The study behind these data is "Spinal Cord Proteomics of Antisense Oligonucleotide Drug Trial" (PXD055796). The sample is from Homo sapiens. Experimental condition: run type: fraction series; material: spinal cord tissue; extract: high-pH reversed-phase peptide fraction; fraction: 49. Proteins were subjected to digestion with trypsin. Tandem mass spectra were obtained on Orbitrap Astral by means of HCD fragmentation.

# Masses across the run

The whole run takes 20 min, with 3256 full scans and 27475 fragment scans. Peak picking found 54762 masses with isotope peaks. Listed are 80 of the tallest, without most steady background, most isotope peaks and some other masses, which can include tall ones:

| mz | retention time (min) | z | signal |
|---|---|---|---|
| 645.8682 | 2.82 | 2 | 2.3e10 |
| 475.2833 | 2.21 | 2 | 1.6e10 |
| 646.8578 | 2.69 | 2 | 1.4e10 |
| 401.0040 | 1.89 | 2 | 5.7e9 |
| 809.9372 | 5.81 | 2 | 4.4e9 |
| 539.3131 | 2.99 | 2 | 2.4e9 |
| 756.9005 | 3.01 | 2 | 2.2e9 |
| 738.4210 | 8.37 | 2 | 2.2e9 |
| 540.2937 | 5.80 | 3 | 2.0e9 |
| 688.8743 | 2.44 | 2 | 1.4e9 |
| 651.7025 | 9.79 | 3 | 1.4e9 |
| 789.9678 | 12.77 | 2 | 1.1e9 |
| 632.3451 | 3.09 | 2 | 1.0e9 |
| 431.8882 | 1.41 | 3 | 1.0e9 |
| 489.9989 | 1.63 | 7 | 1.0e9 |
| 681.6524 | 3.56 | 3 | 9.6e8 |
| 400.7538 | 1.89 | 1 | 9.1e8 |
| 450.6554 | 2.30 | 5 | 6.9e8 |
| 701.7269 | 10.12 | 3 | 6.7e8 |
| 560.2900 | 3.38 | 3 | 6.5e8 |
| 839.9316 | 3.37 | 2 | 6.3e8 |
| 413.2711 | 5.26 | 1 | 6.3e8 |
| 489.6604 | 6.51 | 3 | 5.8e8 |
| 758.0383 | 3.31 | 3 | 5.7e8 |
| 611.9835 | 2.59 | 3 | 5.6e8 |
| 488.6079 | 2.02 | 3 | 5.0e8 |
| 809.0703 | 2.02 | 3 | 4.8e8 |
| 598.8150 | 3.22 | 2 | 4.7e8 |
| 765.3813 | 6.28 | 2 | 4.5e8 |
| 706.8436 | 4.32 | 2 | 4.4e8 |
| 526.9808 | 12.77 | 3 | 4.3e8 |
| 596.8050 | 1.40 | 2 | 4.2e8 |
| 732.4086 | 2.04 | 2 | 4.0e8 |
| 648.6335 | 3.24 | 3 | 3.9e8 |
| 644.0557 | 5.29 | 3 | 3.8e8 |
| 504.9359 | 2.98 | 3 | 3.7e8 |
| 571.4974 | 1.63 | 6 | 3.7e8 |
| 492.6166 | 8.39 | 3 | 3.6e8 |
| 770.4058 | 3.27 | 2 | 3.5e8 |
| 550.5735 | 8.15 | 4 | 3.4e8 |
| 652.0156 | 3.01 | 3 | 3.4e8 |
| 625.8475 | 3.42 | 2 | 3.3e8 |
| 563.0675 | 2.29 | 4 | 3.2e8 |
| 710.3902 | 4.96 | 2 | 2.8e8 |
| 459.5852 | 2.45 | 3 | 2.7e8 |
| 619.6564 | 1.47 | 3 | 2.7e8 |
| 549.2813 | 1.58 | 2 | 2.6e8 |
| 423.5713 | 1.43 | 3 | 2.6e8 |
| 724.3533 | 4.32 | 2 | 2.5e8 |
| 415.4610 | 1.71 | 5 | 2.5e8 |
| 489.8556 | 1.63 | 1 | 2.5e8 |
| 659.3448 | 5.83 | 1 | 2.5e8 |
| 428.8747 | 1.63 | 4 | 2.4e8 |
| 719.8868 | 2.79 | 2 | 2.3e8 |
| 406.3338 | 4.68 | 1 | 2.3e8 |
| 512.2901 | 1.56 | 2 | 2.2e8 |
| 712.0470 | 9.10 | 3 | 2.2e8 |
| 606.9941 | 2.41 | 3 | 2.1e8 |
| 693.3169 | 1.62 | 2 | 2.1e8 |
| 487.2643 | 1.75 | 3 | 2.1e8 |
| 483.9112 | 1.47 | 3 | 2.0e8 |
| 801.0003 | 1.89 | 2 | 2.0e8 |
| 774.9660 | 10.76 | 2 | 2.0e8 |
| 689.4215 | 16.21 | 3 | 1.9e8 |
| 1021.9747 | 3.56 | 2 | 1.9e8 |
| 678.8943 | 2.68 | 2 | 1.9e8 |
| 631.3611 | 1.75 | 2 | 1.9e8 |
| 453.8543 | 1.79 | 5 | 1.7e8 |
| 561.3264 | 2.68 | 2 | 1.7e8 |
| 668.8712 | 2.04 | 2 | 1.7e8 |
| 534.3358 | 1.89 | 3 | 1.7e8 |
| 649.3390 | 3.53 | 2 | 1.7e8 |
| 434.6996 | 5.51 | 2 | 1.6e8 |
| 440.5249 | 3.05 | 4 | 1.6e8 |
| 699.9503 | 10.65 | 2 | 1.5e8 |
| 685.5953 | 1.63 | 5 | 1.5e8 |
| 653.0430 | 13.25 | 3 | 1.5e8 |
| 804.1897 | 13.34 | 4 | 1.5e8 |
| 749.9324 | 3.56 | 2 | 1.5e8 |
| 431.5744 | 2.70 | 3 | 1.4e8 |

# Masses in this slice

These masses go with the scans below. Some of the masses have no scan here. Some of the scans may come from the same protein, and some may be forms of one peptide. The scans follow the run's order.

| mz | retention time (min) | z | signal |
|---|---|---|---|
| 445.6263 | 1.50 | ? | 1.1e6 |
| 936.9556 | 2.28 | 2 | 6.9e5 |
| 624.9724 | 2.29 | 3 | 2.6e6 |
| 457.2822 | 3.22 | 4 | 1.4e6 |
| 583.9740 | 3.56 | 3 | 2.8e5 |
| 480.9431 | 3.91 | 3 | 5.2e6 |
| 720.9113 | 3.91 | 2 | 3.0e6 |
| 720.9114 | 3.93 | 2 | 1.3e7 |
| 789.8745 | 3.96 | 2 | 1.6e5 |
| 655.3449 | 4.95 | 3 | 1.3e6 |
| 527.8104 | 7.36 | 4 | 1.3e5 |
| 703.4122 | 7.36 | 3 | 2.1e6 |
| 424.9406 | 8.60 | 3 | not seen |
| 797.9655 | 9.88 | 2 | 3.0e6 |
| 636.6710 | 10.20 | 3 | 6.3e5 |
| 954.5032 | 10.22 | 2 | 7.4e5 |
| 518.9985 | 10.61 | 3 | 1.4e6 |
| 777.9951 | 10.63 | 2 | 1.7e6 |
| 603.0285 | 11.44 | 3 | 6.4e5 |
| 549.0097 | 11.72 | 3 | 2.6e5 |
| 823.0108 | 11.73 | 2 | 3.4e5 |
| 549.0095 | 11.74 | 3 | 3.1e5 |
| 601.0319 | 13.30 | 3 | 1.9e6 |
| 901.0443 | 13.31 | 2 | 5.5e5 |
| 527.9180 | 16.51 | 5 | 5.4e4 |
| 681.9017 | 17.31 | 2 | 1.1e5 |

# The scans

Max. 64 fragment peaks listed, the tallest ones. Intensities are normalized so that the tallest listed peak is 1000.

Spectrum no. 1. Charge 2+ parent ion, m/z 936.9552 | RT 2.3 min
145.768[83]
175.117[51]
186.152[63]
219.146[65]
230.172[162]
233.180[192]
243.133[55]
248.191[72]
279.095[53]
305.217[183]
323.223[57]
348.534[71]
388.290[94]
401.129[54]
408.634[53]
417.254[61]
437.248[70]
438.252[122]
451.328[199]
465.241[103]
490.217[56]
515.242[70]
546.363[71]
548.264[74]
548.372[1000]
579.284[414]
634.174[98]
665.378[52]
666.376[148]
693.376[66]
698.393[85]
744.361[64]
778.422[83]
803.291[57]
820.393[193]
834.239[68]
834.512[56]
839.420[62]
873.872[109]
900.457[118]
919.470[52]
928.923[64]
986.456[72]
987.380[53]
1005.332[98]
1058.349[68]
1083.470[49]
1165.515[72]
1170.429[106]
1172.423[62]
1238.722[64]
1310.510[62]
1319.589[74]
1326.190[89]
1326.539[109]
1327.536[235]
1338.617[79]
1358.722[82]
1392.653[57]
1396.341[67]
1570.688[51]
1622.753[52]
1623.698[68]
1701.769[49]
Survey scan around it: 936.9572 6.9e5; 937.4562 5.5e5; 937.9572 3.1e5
Identified fragments: {"305.217": "whole tag", "437.248": "a1", "451.328": "y1", "465.241": "b1", "548.372": "y2", "579.284": "b2"}
ID: [TMTpro]-C[Carbamidomethyl]NINC[Carbamidomethyl]DEDPK[TMTpro] [0.90]

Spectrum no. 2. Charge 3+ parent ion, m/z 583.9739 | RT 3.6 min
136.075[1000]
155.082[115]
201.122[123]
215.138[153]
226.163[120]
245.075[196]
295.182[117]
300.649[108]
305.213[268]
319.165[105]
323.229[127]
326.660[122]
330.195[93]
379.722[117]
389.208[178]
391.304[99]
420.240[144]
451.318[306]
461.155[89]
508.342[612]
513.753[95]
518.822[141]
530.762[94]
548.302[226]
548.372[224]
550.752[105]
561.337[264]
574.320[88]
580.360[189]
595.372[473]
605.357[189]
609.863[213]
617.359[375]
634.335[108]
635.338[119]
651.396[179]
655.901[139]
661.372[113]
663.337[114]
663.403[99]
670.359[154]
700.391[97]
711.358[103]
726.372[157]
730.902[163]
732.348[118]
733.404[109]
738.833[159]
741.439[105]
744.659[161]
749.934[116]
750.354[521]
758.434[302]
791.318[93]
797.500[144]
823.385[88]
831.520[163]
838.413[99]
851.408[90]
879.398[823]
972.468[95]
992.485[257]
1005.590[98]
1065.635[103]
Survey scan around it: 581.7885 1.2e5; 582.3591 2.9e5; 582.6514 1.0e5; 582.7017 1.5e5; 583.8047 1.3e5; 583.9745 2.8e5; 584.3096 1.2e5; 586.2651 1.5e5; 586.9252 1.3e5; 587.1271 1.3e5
Identified fragments: {"136.075": "imm Y", "226.163": "y1^2", "245.075": "N[Deamidated]E internal", "305.213": "whole tag", "379.722": "y4^2", "420.240": "b1", "451.318": "y1", "508.342": "y2", "595.372": "y3", "635.338": "b3", "732.348": "b4-18", "750.354": "b4", "758.434": "y4", "851.408": "a5", "879.398": "b5", "992.485": "b6"}
ID: [TMTpro]-DNTN[Deamidated]EIYSGK[TMTpro] [0.95]; or [TMTpro]-DN[Deamidated]TNEIYSGK[TMTpro] [0.05]
These differ only in where the modification sits.

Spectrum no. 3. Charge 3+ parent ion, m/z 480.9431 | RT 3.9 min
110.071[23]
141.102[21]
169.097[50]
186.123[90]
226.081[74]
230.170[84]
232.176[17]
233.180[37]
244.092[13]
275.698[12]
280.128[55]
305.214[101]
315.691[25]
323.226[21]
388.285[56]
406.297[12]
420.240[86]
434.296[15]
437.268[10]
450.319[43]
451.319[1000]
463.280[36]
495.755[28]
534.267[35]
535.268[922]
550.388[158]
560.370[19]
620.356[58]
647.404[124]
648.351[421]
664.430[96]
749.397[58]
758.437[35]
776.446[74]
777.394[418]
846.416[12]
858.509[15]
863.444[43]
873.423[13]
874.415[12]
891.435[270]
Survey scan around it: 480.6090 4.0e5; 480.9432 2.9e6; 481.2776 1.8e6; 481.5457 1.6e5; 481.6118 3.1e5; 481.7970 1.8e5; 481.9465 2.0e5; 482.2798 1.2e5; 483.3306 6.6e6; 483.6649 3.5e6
Identified fragments: {"226.081": "EN-18 internal", "244.092": "EN internal", "275.698": "y2^2", "305.214": "whole tag", "420.240": "b1", "434.296": "y1-17", "451.319": "y1", "535.268": "b2", "550.388": "y2", "620.356": "a3", "647.404": "y3-17", "648.351": "b3", "664.430": "y3", "749.397": "a4", "776.446": "y4-17", "777.394": "b4", "863.444": "a5", "873.423": "b5-18", "874.415": "b5-17", "891.435": "b5"}
ID: [TMTpro]-DDLENVK[TMTpro] [0.99]

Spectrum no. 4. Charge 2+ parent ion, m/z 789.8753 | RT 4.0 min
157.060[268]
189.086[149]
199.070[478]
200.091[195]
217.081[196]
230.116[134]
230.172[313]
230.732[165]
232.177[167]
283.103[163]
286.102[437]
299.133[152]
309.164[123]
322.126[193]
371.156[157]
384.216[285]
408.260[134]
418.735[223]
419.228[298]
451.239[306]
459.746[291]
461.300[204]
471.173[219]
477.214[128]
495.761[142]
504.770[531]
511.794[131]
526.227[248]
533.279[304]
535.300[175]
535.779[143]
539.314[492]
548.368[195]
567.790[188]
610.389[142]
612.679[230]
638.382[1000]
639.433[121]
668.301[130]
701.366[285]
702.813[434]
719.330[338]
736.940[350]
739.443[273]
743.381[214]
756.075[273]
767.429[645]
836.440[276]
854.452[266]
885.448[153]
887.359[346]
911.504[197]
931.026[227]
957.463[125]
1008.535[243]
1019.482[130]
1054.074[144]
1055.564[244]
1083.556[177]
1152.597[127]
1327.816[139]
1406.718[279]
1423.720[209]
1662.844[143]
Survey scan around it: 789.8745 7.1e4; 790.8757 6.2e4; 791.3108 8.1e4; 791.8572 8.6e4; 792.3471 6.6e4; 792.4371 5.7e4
Identified fragments: {"217.081": "y2-18", "322.126": "y3", "539.314": "b2", "610.389": "a3", "638.382": "b3", "767.429": "b4", "836.440": "b5-18", "854.452": "b5", "1008.535": "b7-18", "1055.564": "a8", "1083.556": "b8", "1152.597": "b9-18"}
ID: [TMTpro]-SFVESTAGSSSES [0.99]

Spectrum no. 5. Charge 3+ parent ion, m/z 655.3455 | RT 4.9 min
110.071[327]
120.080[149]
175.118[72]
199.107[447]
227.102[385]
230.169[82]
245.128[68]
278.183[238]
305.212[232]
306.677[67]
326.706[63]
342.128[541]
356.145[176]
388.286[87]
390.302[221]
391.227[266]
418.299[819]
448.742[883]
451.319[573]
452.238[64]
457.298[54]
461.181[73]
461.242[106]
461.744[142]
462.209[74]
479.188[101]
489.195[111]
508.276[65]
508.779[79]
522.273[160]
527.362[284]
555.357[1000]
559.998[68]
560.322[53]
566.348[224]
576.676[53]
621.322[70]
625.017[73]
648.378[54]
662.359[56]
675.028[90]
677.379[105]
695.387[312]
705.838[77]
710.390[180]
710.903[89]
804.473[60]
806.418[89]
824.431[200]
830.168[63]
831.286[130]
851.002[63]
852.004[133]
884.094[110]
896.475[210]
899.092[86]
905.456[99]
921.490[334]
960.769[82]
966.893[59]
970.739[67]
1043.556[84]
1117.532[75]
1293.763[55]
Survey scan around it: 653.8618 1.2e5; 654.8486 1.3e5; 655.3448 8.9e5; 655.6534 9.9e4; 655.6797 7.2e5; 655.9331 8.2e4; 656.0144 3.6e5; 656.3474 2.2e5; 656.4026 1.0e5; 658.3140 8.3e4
Identified fragments: {"110.071": "imm H", "120.080": "imm F", "199.107": "PE-28 internal", "227.102": "PE internal", "245.128": "FP internal", "278.183": "b2^2", "305.212": "whole tag", "326.706": "b3^2", "342.128": "PED internal", "356.145": "PEE internal", "390.302": "a1", "391.227": "b4^2", "418.299": "b1", "448.742": "b5^2", "451.319": "y1", "452.238": "y5-18^2", "461.242": "y5^2", "479.188": "HPED internal", "489.195": "PEDF internal", "522.273": "b6^2", "527.362": "a2", "555.357": "b2", "566.348": "y2", "677.379": "y3-18", "695.387": "y3", "806.418": "y4-18", "824.431": "y4", "896.475": "b5", "921.490": "y5", "1043.556": "b6"}
ID: [TMTpro]-LHPEDFPEEDK[TMTpro] [0.99]

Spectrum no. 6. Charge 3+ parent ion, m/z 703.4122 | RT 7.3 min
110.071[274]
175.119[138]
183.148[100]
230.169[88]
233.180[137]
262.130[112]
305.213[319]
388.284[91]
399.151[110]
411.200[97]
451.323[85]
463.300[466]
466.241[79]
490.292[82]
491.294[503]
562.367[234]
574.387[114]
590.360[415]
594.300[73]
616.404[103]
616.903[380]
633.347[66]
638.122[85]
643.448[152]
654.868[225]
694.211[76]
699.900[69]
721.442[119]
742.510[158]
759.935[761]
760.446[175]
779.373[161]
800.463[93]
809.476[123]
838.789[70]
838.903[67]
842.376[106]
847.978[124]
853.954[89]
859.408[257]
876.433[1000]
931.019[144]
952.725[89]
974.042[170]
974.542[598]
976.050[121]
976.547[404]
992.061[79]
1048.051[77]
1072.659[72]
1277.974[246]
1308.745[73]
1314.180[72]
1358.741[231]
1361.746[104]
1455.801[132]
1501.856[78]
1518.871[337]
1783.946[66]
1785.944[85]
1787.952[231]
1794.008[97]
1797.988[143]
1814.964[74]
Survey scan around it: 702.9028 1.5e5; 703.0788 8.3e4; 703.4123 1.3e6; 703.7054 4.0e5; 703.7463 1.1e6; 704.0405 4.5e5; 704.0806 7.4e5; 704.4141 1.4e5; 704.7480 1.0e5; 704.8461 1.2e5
Identified fragments: {"175.119": "y1", "305.213": "whole tag", "411.200": "PGQQ internal", "463.300": "a1", "466.241": "y4", "491.294": "b1", "562.367": "a2", "590.360": "b2", "594.300": "y5", "616.903": "b5^2", "643.448": "PIK[TMTpro] internal", "654.868": "y9^2", "742.510": "VPIK[TMTpro] internal", "759.935": "y11^2", "779.373": "y7", "800.463": "y12-18^2", "809.476": "y12^2", "859.408": "y8-17", "876.433": "y8", "1308.745": "y9", "1501.856": "y11-17", "1518.871": "y11"}
ID: [TMTpro]-WVPIK[TMTpro]PGQQGFSR [0.99]

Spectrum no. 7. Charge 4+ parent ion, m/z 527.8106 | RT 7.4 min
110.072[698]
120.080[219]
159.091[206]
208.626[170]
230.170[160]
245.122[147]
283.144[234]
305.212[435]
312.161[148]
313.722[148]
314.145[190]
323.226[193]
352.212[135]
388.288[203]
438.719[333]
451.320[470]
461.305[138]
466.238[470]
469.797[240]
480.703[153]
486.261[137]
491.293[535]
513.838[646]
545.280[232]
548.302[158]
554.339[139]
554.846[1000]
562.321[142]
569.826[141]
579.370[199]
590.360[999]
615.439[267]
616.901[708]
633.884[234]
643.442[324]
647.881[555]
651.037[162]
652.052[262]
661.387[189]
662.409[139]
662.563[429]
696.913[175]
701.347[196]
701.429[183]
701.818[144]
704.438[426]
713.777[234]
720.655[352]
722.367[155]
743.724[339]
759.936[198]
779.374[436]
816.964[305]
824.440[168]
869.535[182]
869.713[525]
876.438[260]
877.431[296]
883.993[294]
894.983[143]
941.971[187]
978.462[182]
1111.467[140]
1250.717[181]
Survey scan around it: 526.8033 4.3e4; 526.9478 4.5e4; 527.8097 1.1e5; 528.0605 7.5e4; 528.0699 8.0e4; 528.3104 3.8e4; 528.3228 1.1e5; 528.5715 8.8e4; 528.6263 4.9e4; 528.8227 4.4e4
The same neutral mass as scan 6, at another charge and at about the same time. The peaks in common include scan 6's b1, b2, b5^2, y4, y7, y8 and y11^2.
Identified fragments: {"120.080": "imm F", "159.091": "imm W", "245.122": "y2-17", "305.212": "whole tag", "314.145": "GQQ internal", "438.719": "y8^2", "466.238": "y4", "491.293": "b1", "590.360": "b2", "616.901": "b5^2", "643.442": "PIK[TMTpro] internal", "722.367": "y6", "759.936": "y11^2", "779.374": "y7", "876.438": "y8"}
ID: [TMTpro]-WVPIK[TMTpro]PGQQGFSR [0.99]

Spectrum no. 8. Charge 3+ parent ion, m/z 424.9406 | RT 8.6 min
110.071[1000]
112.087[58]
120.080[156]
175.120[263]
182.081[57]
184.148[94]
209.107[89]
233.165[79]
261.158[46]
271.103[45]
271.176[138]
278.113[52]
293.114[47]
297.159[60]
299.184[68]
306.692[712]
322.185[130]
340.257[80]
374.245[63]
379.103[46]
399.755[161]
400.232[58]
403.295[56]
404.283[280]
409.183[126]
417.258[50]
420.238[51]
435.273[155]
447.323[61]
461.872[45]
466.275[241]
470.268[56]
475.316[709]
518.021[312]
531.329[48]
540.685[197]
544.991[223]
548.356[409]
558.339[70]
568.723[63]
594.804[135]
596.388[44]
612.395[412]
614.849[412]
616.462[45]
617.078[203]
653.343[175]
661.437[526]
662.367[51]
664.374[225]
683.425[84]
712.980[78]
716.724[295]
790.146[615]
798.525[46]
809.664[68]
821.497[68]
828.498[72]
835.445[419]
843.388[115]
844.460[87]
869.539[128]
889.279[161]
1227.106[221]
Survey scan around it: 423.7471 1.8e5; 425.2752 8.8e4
Identified fragments: {"110.071": "imm H", "112.087": "imm R-17", "120.080": "imm F", "175.120": "y1", "233.165": "LF-28 internal", "261.158": "LF internal", "271.176": "y2-17", "306.692": "b3^2", "322.185": "AHL internal", "374.245": "LLF internal", "399.755": "y6^2", "404.283": "b1", "417.258": "y3-18", "435.273": "y3", "447.323": "a2", "475.316": "b2", "531.329": "y4-17", "548.356": "y4", "661.437": "y5", "869.539": "y7"}
ID: [TMTpro]-VAHLLFLR [0.99]

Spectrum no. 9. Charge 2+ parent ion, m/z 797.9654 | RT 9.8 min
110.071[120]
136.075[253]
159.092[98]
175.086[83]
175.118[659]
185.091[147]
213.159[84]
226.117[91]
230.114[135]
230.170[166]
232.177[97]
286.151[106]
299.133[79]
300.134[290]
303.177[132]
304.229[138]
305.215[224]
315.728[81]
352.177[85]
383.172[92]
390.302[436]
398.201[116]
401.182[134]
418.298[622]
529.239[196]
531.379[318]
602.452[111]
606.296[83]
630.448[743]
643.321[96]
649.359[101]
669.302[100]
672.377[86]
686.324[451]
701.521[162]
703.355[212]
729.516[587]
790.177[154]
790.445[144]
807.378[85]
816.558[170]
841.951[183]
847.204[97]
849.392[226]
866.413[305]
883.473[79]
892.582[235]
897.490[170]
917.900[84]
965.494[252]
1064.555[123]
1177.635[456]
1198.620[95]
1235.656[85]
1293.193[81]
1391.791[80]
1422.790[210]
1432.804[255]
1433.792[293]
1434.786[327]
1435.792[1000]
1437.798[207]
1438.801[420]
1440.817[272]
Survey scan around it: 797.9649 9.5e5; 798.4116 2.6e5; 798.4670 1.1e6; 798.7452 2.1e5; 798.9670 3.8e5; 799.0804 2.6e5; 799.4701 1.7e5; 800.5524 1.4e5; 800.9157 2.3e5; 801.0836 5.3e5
Identified fragments: {"110.071": "imm H", "175.118": "y1", "305.215": "whole tag", "390.302": "a1", "418.298": "b1", "531.379": "b2", "602.452": "a3", "630.448": "b3", "965.494": "y7", "1064.555": "y8", "1177.635": "y9"}
ID: [TMTpro]-LLVHQRMHTR [0.90]

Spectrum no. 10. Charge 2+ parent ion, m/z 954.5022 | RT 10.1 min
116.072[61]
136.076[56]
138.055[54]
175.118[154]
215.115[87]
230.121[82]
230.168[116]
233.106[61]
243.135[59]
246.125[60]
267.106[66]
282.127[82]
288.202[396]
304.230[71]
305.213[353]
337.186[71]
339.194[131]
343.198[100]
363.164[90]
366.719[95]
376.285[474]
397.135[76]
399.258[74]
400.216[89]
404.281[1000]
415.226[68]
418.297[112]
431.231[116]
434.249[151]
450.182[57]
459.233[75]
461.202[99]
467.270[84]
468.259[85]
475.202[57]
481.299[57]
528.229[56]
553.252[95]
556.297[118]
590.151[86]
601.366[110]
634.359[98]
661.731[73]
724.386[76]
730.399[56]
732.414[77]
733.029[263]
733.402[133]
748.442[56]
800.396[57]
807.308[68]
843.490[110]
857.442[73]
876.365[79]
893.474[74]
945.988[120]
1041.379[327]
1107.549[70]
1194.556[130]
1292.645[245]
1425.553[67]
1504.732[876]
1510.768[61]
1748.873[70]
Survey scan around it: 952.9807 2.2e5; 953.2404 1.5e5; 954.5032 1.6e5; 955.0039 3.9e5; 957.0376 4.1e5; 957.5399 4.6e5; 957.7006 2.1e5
Identified fragments: {"136.076": "imm Y", "175.118": "y1", "243.135": "EI internal", "288.202": "y2", "305.213": "whole tag", "376.285": "a1", "400.216": "y3-17", "404.281": "b1", "601.366": "y5", "730.399": "b4", "843.490": "y7", "893.474": "b5", "945.988": "prec-17^2", "1194.556": "b8", "1292.645": "y11", "1504.732": "y13"}
ID: [TMTpro]-VPDNYGDEIAIELR [0.99]

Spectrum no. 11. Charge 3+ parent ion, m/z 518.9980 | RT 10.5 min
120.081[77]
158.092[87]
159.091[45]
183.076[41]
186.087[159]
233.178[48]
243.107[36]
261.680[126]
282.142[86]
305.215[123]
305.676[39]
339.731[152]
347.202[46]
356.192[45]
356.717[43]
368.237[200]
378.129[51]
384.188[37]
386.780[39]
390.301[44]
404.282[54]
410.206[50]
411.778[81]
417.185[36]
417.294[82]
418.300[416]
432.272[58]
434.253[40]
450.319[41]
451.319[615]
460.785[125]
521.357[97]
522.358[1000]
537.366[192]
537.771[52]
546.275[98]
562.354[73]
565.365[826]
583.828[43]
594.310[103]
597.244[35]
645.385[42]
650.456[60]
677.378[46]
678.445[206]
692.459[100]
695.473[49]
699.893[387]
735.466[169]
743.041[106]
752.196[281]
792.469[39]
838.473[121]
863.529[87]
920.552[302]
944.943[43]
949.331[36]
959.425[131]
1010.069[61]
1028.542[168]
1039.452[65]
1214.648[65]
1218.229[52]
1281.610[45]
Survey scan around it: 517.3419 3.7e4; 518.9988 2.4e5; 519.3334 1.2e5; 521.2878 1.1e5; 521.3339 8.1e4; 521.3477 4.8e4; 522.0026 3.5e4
Identified fragments: {"120.081": "imm F", "158.092": "GQ-28 internal", "186.087": "GQ internal", "243.107": "GQG internal", "261.680": "y2^2", "305.215": "whole tag", "356.192": "LGQG internal", "390.301": "a1", "418.300": "b1", "451.319": "y1", "522.358": "y2", "537.366": "a2", "565.365": "b2", "650.456": "a3", "678.445": "b3", "692.459": "y4", "735.466": "b4", "863.529": "b5", "920.552": "b6"}
ID: [TMTpro]-LFLGQGLAK[TMTpro] [0.99]

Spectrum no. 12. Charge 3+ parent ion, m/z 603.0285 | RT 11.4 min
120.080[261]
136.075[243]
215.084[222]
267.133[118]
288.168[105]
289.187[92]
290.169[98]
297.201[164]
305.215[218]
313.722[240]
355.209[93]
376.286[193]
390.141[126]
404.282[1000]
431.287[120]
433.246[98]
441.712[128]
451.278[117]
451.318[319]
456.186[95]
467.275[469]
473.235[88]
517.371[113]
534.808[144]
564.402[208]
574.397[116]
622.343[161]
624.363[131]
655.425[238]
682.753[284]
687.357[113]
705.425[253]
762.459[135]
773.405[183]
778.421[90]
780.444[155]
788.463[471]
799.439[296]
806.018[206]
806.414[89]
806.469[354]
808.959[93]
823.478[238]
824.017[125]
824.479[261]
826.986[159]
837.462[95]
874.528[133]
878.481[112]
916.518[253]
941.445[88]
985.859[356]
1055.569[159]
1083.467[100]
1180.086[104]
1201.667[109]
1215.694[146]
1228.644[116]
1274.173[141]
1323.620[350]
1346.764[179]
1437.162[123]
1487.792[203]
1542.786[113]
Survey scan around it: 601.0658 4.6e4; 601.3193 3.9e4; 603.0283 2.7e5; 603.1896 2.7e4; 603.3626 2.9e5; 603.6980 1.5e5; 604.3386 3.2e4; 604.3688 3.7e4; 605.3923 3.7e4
Identified fragments: {"120.080": "imm F", "136.075": "imm Y", "305.215": "whole tag", "451.318": "y1", "467.275": "b5^2", "564.402": "y2", "622.343": "b7^2", "874.528": "y4", "916.518": "b5-17", "1346.764": "y8"}
ID: [TMTpro]-RPLFDYFLK[TMTpro] [0.95]

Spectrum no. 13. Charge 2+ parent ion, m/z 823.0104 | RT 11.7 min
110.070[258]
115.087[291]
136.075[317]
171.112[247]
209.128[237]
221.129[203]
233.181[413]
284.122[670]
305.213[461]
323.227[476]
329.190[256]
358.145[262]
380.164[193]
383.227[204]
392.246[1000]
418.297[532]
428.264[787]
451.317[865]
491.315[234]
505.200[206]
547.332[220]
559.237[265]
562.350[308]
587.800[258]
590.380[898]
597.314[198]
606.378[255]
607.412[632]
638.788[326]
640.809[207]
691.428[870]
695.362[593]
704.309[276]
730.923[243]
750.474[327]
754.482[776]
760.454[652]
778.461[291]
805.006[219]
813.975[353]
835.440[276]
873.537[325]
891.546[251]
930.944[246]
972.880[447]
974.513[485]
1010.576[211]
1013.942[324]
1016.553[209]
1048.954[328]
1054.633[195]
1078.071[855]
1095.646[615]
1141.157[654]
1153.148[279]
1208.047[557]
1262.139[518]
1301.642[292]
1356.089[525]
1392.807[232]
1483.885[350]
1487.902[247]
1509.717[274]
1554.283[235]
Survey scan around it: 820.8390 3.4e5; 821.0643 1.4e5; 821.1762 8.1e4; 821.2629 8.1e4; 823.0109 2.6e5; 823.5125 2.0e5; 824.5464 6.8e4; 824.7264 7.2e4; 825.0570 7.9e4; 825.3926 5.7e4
Identified fragments: {"305.213": "whole tag", "392.246": "b1", "451.317": "y1", "491.315": "b2", "590.380": "b3", "607.412": "y3", "691.428": "b4", "754.482": "y4", "760.454": "b5-18", "778.461": "b5", "873.537": "b6-18", "891.546": "b6", "1095.646": "b8"}
ID: [TMTpro]-SVVTSIFGVK[TMTpro] [0.99]

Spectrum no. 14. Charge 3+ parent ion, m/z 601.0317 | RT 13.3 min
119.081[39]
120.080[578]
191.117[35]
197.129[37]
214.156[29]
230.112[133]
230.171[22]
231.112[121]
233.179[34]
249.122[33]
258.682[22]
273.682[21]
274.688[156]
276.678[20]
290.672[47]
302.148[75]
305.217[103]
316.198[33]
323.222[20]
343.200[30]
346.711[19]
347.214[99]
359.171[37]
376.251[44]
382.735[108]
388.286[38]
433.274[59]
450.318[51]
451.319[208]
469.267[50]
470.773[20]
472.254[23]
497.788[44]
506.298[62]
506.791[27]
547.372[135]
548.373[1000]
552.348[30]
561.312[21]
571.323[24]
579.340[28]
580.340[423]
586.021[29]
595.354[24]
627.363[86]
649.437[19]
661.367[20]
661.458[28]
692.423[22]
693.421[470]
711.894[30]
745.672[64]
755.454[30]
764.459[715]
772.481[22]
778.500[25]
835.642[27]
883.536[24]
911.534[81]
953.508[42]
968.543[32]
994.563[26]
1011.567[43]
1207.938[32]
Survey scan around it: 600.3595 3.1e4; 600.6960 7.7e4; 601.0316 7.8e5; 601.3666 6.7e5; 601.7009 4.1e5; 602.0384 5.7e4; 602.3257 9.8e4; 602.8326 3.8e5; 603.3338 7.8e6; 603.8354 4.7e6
Identified fragments: {"120.080": "imm F", "230.112": "TQ internal", "231.112": "FT-18 internal", "249.122": "FT internal", "274.688": "y2^2", "376.251": "b1", "433.274": "b2", "451.319": "y1", "548.373": "y2", "552.348": "a3", "580.340": "b3", "595.354": "prec-17^3", "661.458": "y3", "693.421": "b4", "764.459": "b5", "772.481": "y4-17", "883.536": "a6", "911.534": "b6", "994.563": "b7-18"}
ID: [TMTpro]-AGFLAFTQLPK[TMTpro] [0.99]

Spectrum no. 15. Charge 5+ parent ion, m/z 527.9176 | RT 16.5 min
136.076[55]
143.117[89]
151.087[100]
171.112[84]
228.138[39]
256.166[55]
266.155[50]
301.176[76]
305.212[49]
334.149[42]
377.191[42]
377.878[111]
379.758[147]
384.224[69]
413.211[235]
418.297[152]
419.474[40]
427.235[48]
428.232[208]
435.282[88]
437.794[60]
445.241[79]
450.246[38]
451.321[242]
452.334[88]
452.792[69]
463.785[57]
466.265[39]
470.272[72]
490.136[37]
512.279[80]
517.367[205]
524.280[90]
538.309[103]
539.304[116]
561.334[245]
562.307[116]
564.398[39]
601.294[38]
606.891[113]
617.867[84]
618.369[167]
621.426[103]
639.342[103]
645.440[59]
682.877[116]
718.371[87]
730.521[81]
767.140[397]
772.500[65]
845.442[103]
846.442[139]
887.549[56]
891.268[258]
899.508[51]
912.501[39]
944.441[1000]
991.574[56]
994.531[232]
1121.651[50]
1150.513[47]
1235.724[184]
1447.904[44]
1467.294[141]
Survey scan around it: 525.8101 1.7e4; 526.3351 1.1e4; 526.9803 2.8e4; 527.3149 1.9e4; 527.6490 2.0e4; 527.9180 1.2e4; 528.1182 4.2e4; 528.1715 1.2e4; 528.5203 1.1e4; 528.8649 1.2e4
Identified fragments: {"136.076": "imm Y", "305.212": "whole tag", "418.297": "b1", "451.321": "y1", "452.792": "y6^2", "517.367": "b2", "564.398": "y2", "621.426": "y3", "887.549": "b5", "1121.651": "b7"}
ID: [TMTpro]-LVQIEYALAAVAGGAPSVGIK[TMTpro] [0.90]

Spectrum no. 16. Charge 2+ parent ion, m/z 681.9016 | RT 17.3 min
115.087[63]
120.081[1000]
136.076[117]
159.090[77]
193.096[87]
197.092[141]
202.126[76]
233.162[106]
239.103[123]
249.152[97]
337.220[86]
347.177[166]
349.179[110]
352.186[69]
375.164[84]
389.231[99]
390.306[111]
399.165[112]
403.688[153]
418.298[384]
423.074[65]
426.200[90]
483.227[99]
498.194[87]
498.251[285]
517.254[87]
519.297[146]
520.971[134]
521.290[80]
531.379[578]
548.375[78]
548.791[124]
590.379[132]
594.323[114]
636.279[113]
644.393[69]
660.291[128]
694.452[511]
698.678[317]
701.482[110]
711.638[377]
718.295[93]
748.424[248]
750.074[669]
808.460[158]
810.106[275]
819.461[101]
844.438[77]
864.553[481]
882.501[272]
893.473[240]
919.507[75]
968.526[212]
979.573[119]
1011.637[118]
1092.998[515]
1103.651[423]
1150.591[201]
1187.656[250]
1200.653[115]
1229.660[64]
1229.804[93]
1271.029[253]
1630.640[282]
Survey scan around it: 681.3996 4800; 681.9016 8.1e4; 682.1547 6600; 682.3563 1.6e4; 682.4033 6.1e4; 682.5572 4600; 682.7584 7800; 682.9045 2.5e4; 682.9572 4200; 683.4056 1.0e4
Identified fragments: {"120.081": "imm F", "136.076": "imm Y", "239.103": "y2", "352.186": "y3", "390.306": "a1", "418.298": "b1", "531.379": "b2", "694.452": "b3", "864.553": "b5", "1011.637": "b6"}
ID: [TMTpro]-LLYIGFLGY [0.98]

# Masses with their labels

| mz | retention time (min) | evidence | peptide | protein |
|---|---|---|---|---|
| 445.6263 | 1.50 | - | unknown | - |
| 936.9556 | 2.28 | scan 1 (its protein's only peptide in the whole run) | [TMTpro]-C[Carbamidomethyl]NINC[Carbamidomethyl]DEDPK[TMTpro] | NAGA (rests on one peptide) |
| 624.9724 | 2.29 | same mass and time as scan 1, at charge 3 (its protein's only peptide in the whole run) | [TMTpro]-C[Carbamidomethyl]NINC[Carbamidomethyl]DEDPK[TMTpro] | NAGA (rests on one peptide) |
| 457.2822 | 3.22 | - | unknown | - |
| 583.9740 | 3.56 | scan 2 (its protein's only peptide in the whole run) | [TMTpro]-DNTN[Deamidated]EIYSGK[TMTpro] (site uncertain) | ITGB1 (rests on one peptide) |
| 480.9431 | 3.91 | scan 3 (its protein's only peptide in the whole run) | [TMTpro]-DDLENVK[TMTpro] | ITGB1 (rests on one peptide) |
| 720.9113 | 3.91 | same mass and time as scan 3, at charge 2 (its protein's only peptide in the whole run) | [TMTpro]-DDLENVK[TMTpro] | ITGB1 (rests on one peptide) |
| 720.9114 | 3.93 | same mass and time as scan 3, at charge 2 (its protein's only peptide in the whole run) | [TMTpro]-DDLENVK[TMTpro] | ITGB1 (rests on one peptide) |
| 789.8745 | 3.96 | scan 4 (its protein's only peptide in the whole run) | [TMTpro]-SFVESTAGSSSES | RGS17 (rests on one peptide) |
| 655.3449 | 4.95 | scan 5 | [TMTpro]-LHPEDFPEEDK[TMTpro] | NDUFC2 |
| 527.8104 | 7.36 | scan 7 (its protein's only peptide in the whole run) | [TMTpro]-WVPIK[TMTpro]PGQQGFSR | EVL (rests on one peptide) |
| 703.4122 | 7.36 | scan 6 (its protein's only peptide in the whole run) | [TMTpro]-WVPIK[TMTpro]PGQQGFSR | EVL (rests on one peptide) |
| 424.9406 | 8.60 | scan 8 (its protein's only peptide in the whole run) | [TMTpro]-VAHLLFLR | ORM2 (rests on one peptide) |
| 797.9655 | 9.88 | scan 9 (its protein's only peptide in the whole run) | [TMTpro]-LLVHQRMHTR | ZNF268 (rests on one peptide) |
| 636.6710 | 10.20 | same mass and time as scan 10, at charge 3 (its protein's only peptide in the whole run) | [TMTpro]-VPDNYGDEIAIELR | UPF1 (rests on one peptide) |
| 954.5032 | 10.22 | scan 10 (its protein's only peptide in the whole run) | [TMTpro]-VPDNYGDEIAIELR | UPF1 (rests on one peptide) |
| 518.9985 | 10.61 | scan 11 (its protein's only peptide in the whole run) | [TMTpro]-LFLGQGLAK[TMTpro] | RASA4 (or a close relative) (rests on one peptide) |
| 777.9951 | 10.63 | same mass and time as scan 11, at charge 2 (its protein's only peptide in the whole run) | [TMTpro]-LFLGQGLAK[TMTpro] | RASA4 (or a close relative) (rests on one peptide) |
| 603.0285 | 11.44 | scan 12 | [TMTpro]-RPLFDYFLK[TMTpro] | IARS1 |
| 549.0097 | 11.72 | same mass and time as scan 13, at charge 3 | [TMTpro]-SVVTSIFGVK[TMTpro] | IARS1 |
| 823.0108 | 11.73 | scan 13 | [TMTpro]-SVVTSIFGVK[TMTpro] | IARS1 |
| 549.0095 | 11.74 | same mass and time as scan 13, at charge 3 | [TMTpro]-SVVTSIFGVK[TMTpro] | IARS1 |
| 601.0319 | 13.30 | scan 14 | [TMTpro]-AGFLAFTQLPK[TMTpro] | DNAJC13 |
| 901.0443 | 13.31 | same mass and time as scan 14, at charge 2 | [TMTpro]-AGFLAFTQLPK[TMTpro] | DNAJC13 |
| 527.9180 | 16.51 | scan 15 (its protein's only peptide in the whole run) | [TMTpro]-LVQIEYALAAVAGGAPSVGIK[TMTpro] | PSMA2 (rests on one peptide) |
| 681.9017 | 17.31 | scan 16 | [TMTpro]-LLYIGFLGY | NDUFC2 (or a close relative) |

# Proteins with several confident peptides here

- Scans 2 and 3: 2 peptides of Integrin beta-1 (ITGB1, P05556). These scans cover residues 157-163 and 542-551 of its 798 residues.
- Scans 5 and 16: 2 peptides of NADH dehydrogenase [ubiquinone] 1 subunit C2 (NDUFC2, O95298). These scans cover residues 30-38 and 95-105 of its 119 residues. 1 of the peptides could also come from a close relative.
- Scans 12 and 13: 2 peptides of Isoleucine--tRNA ligase, cytoplasmic (IARS1, P41252). These scans cover residues 290-298 and 1116-1125 of its 1262 residues.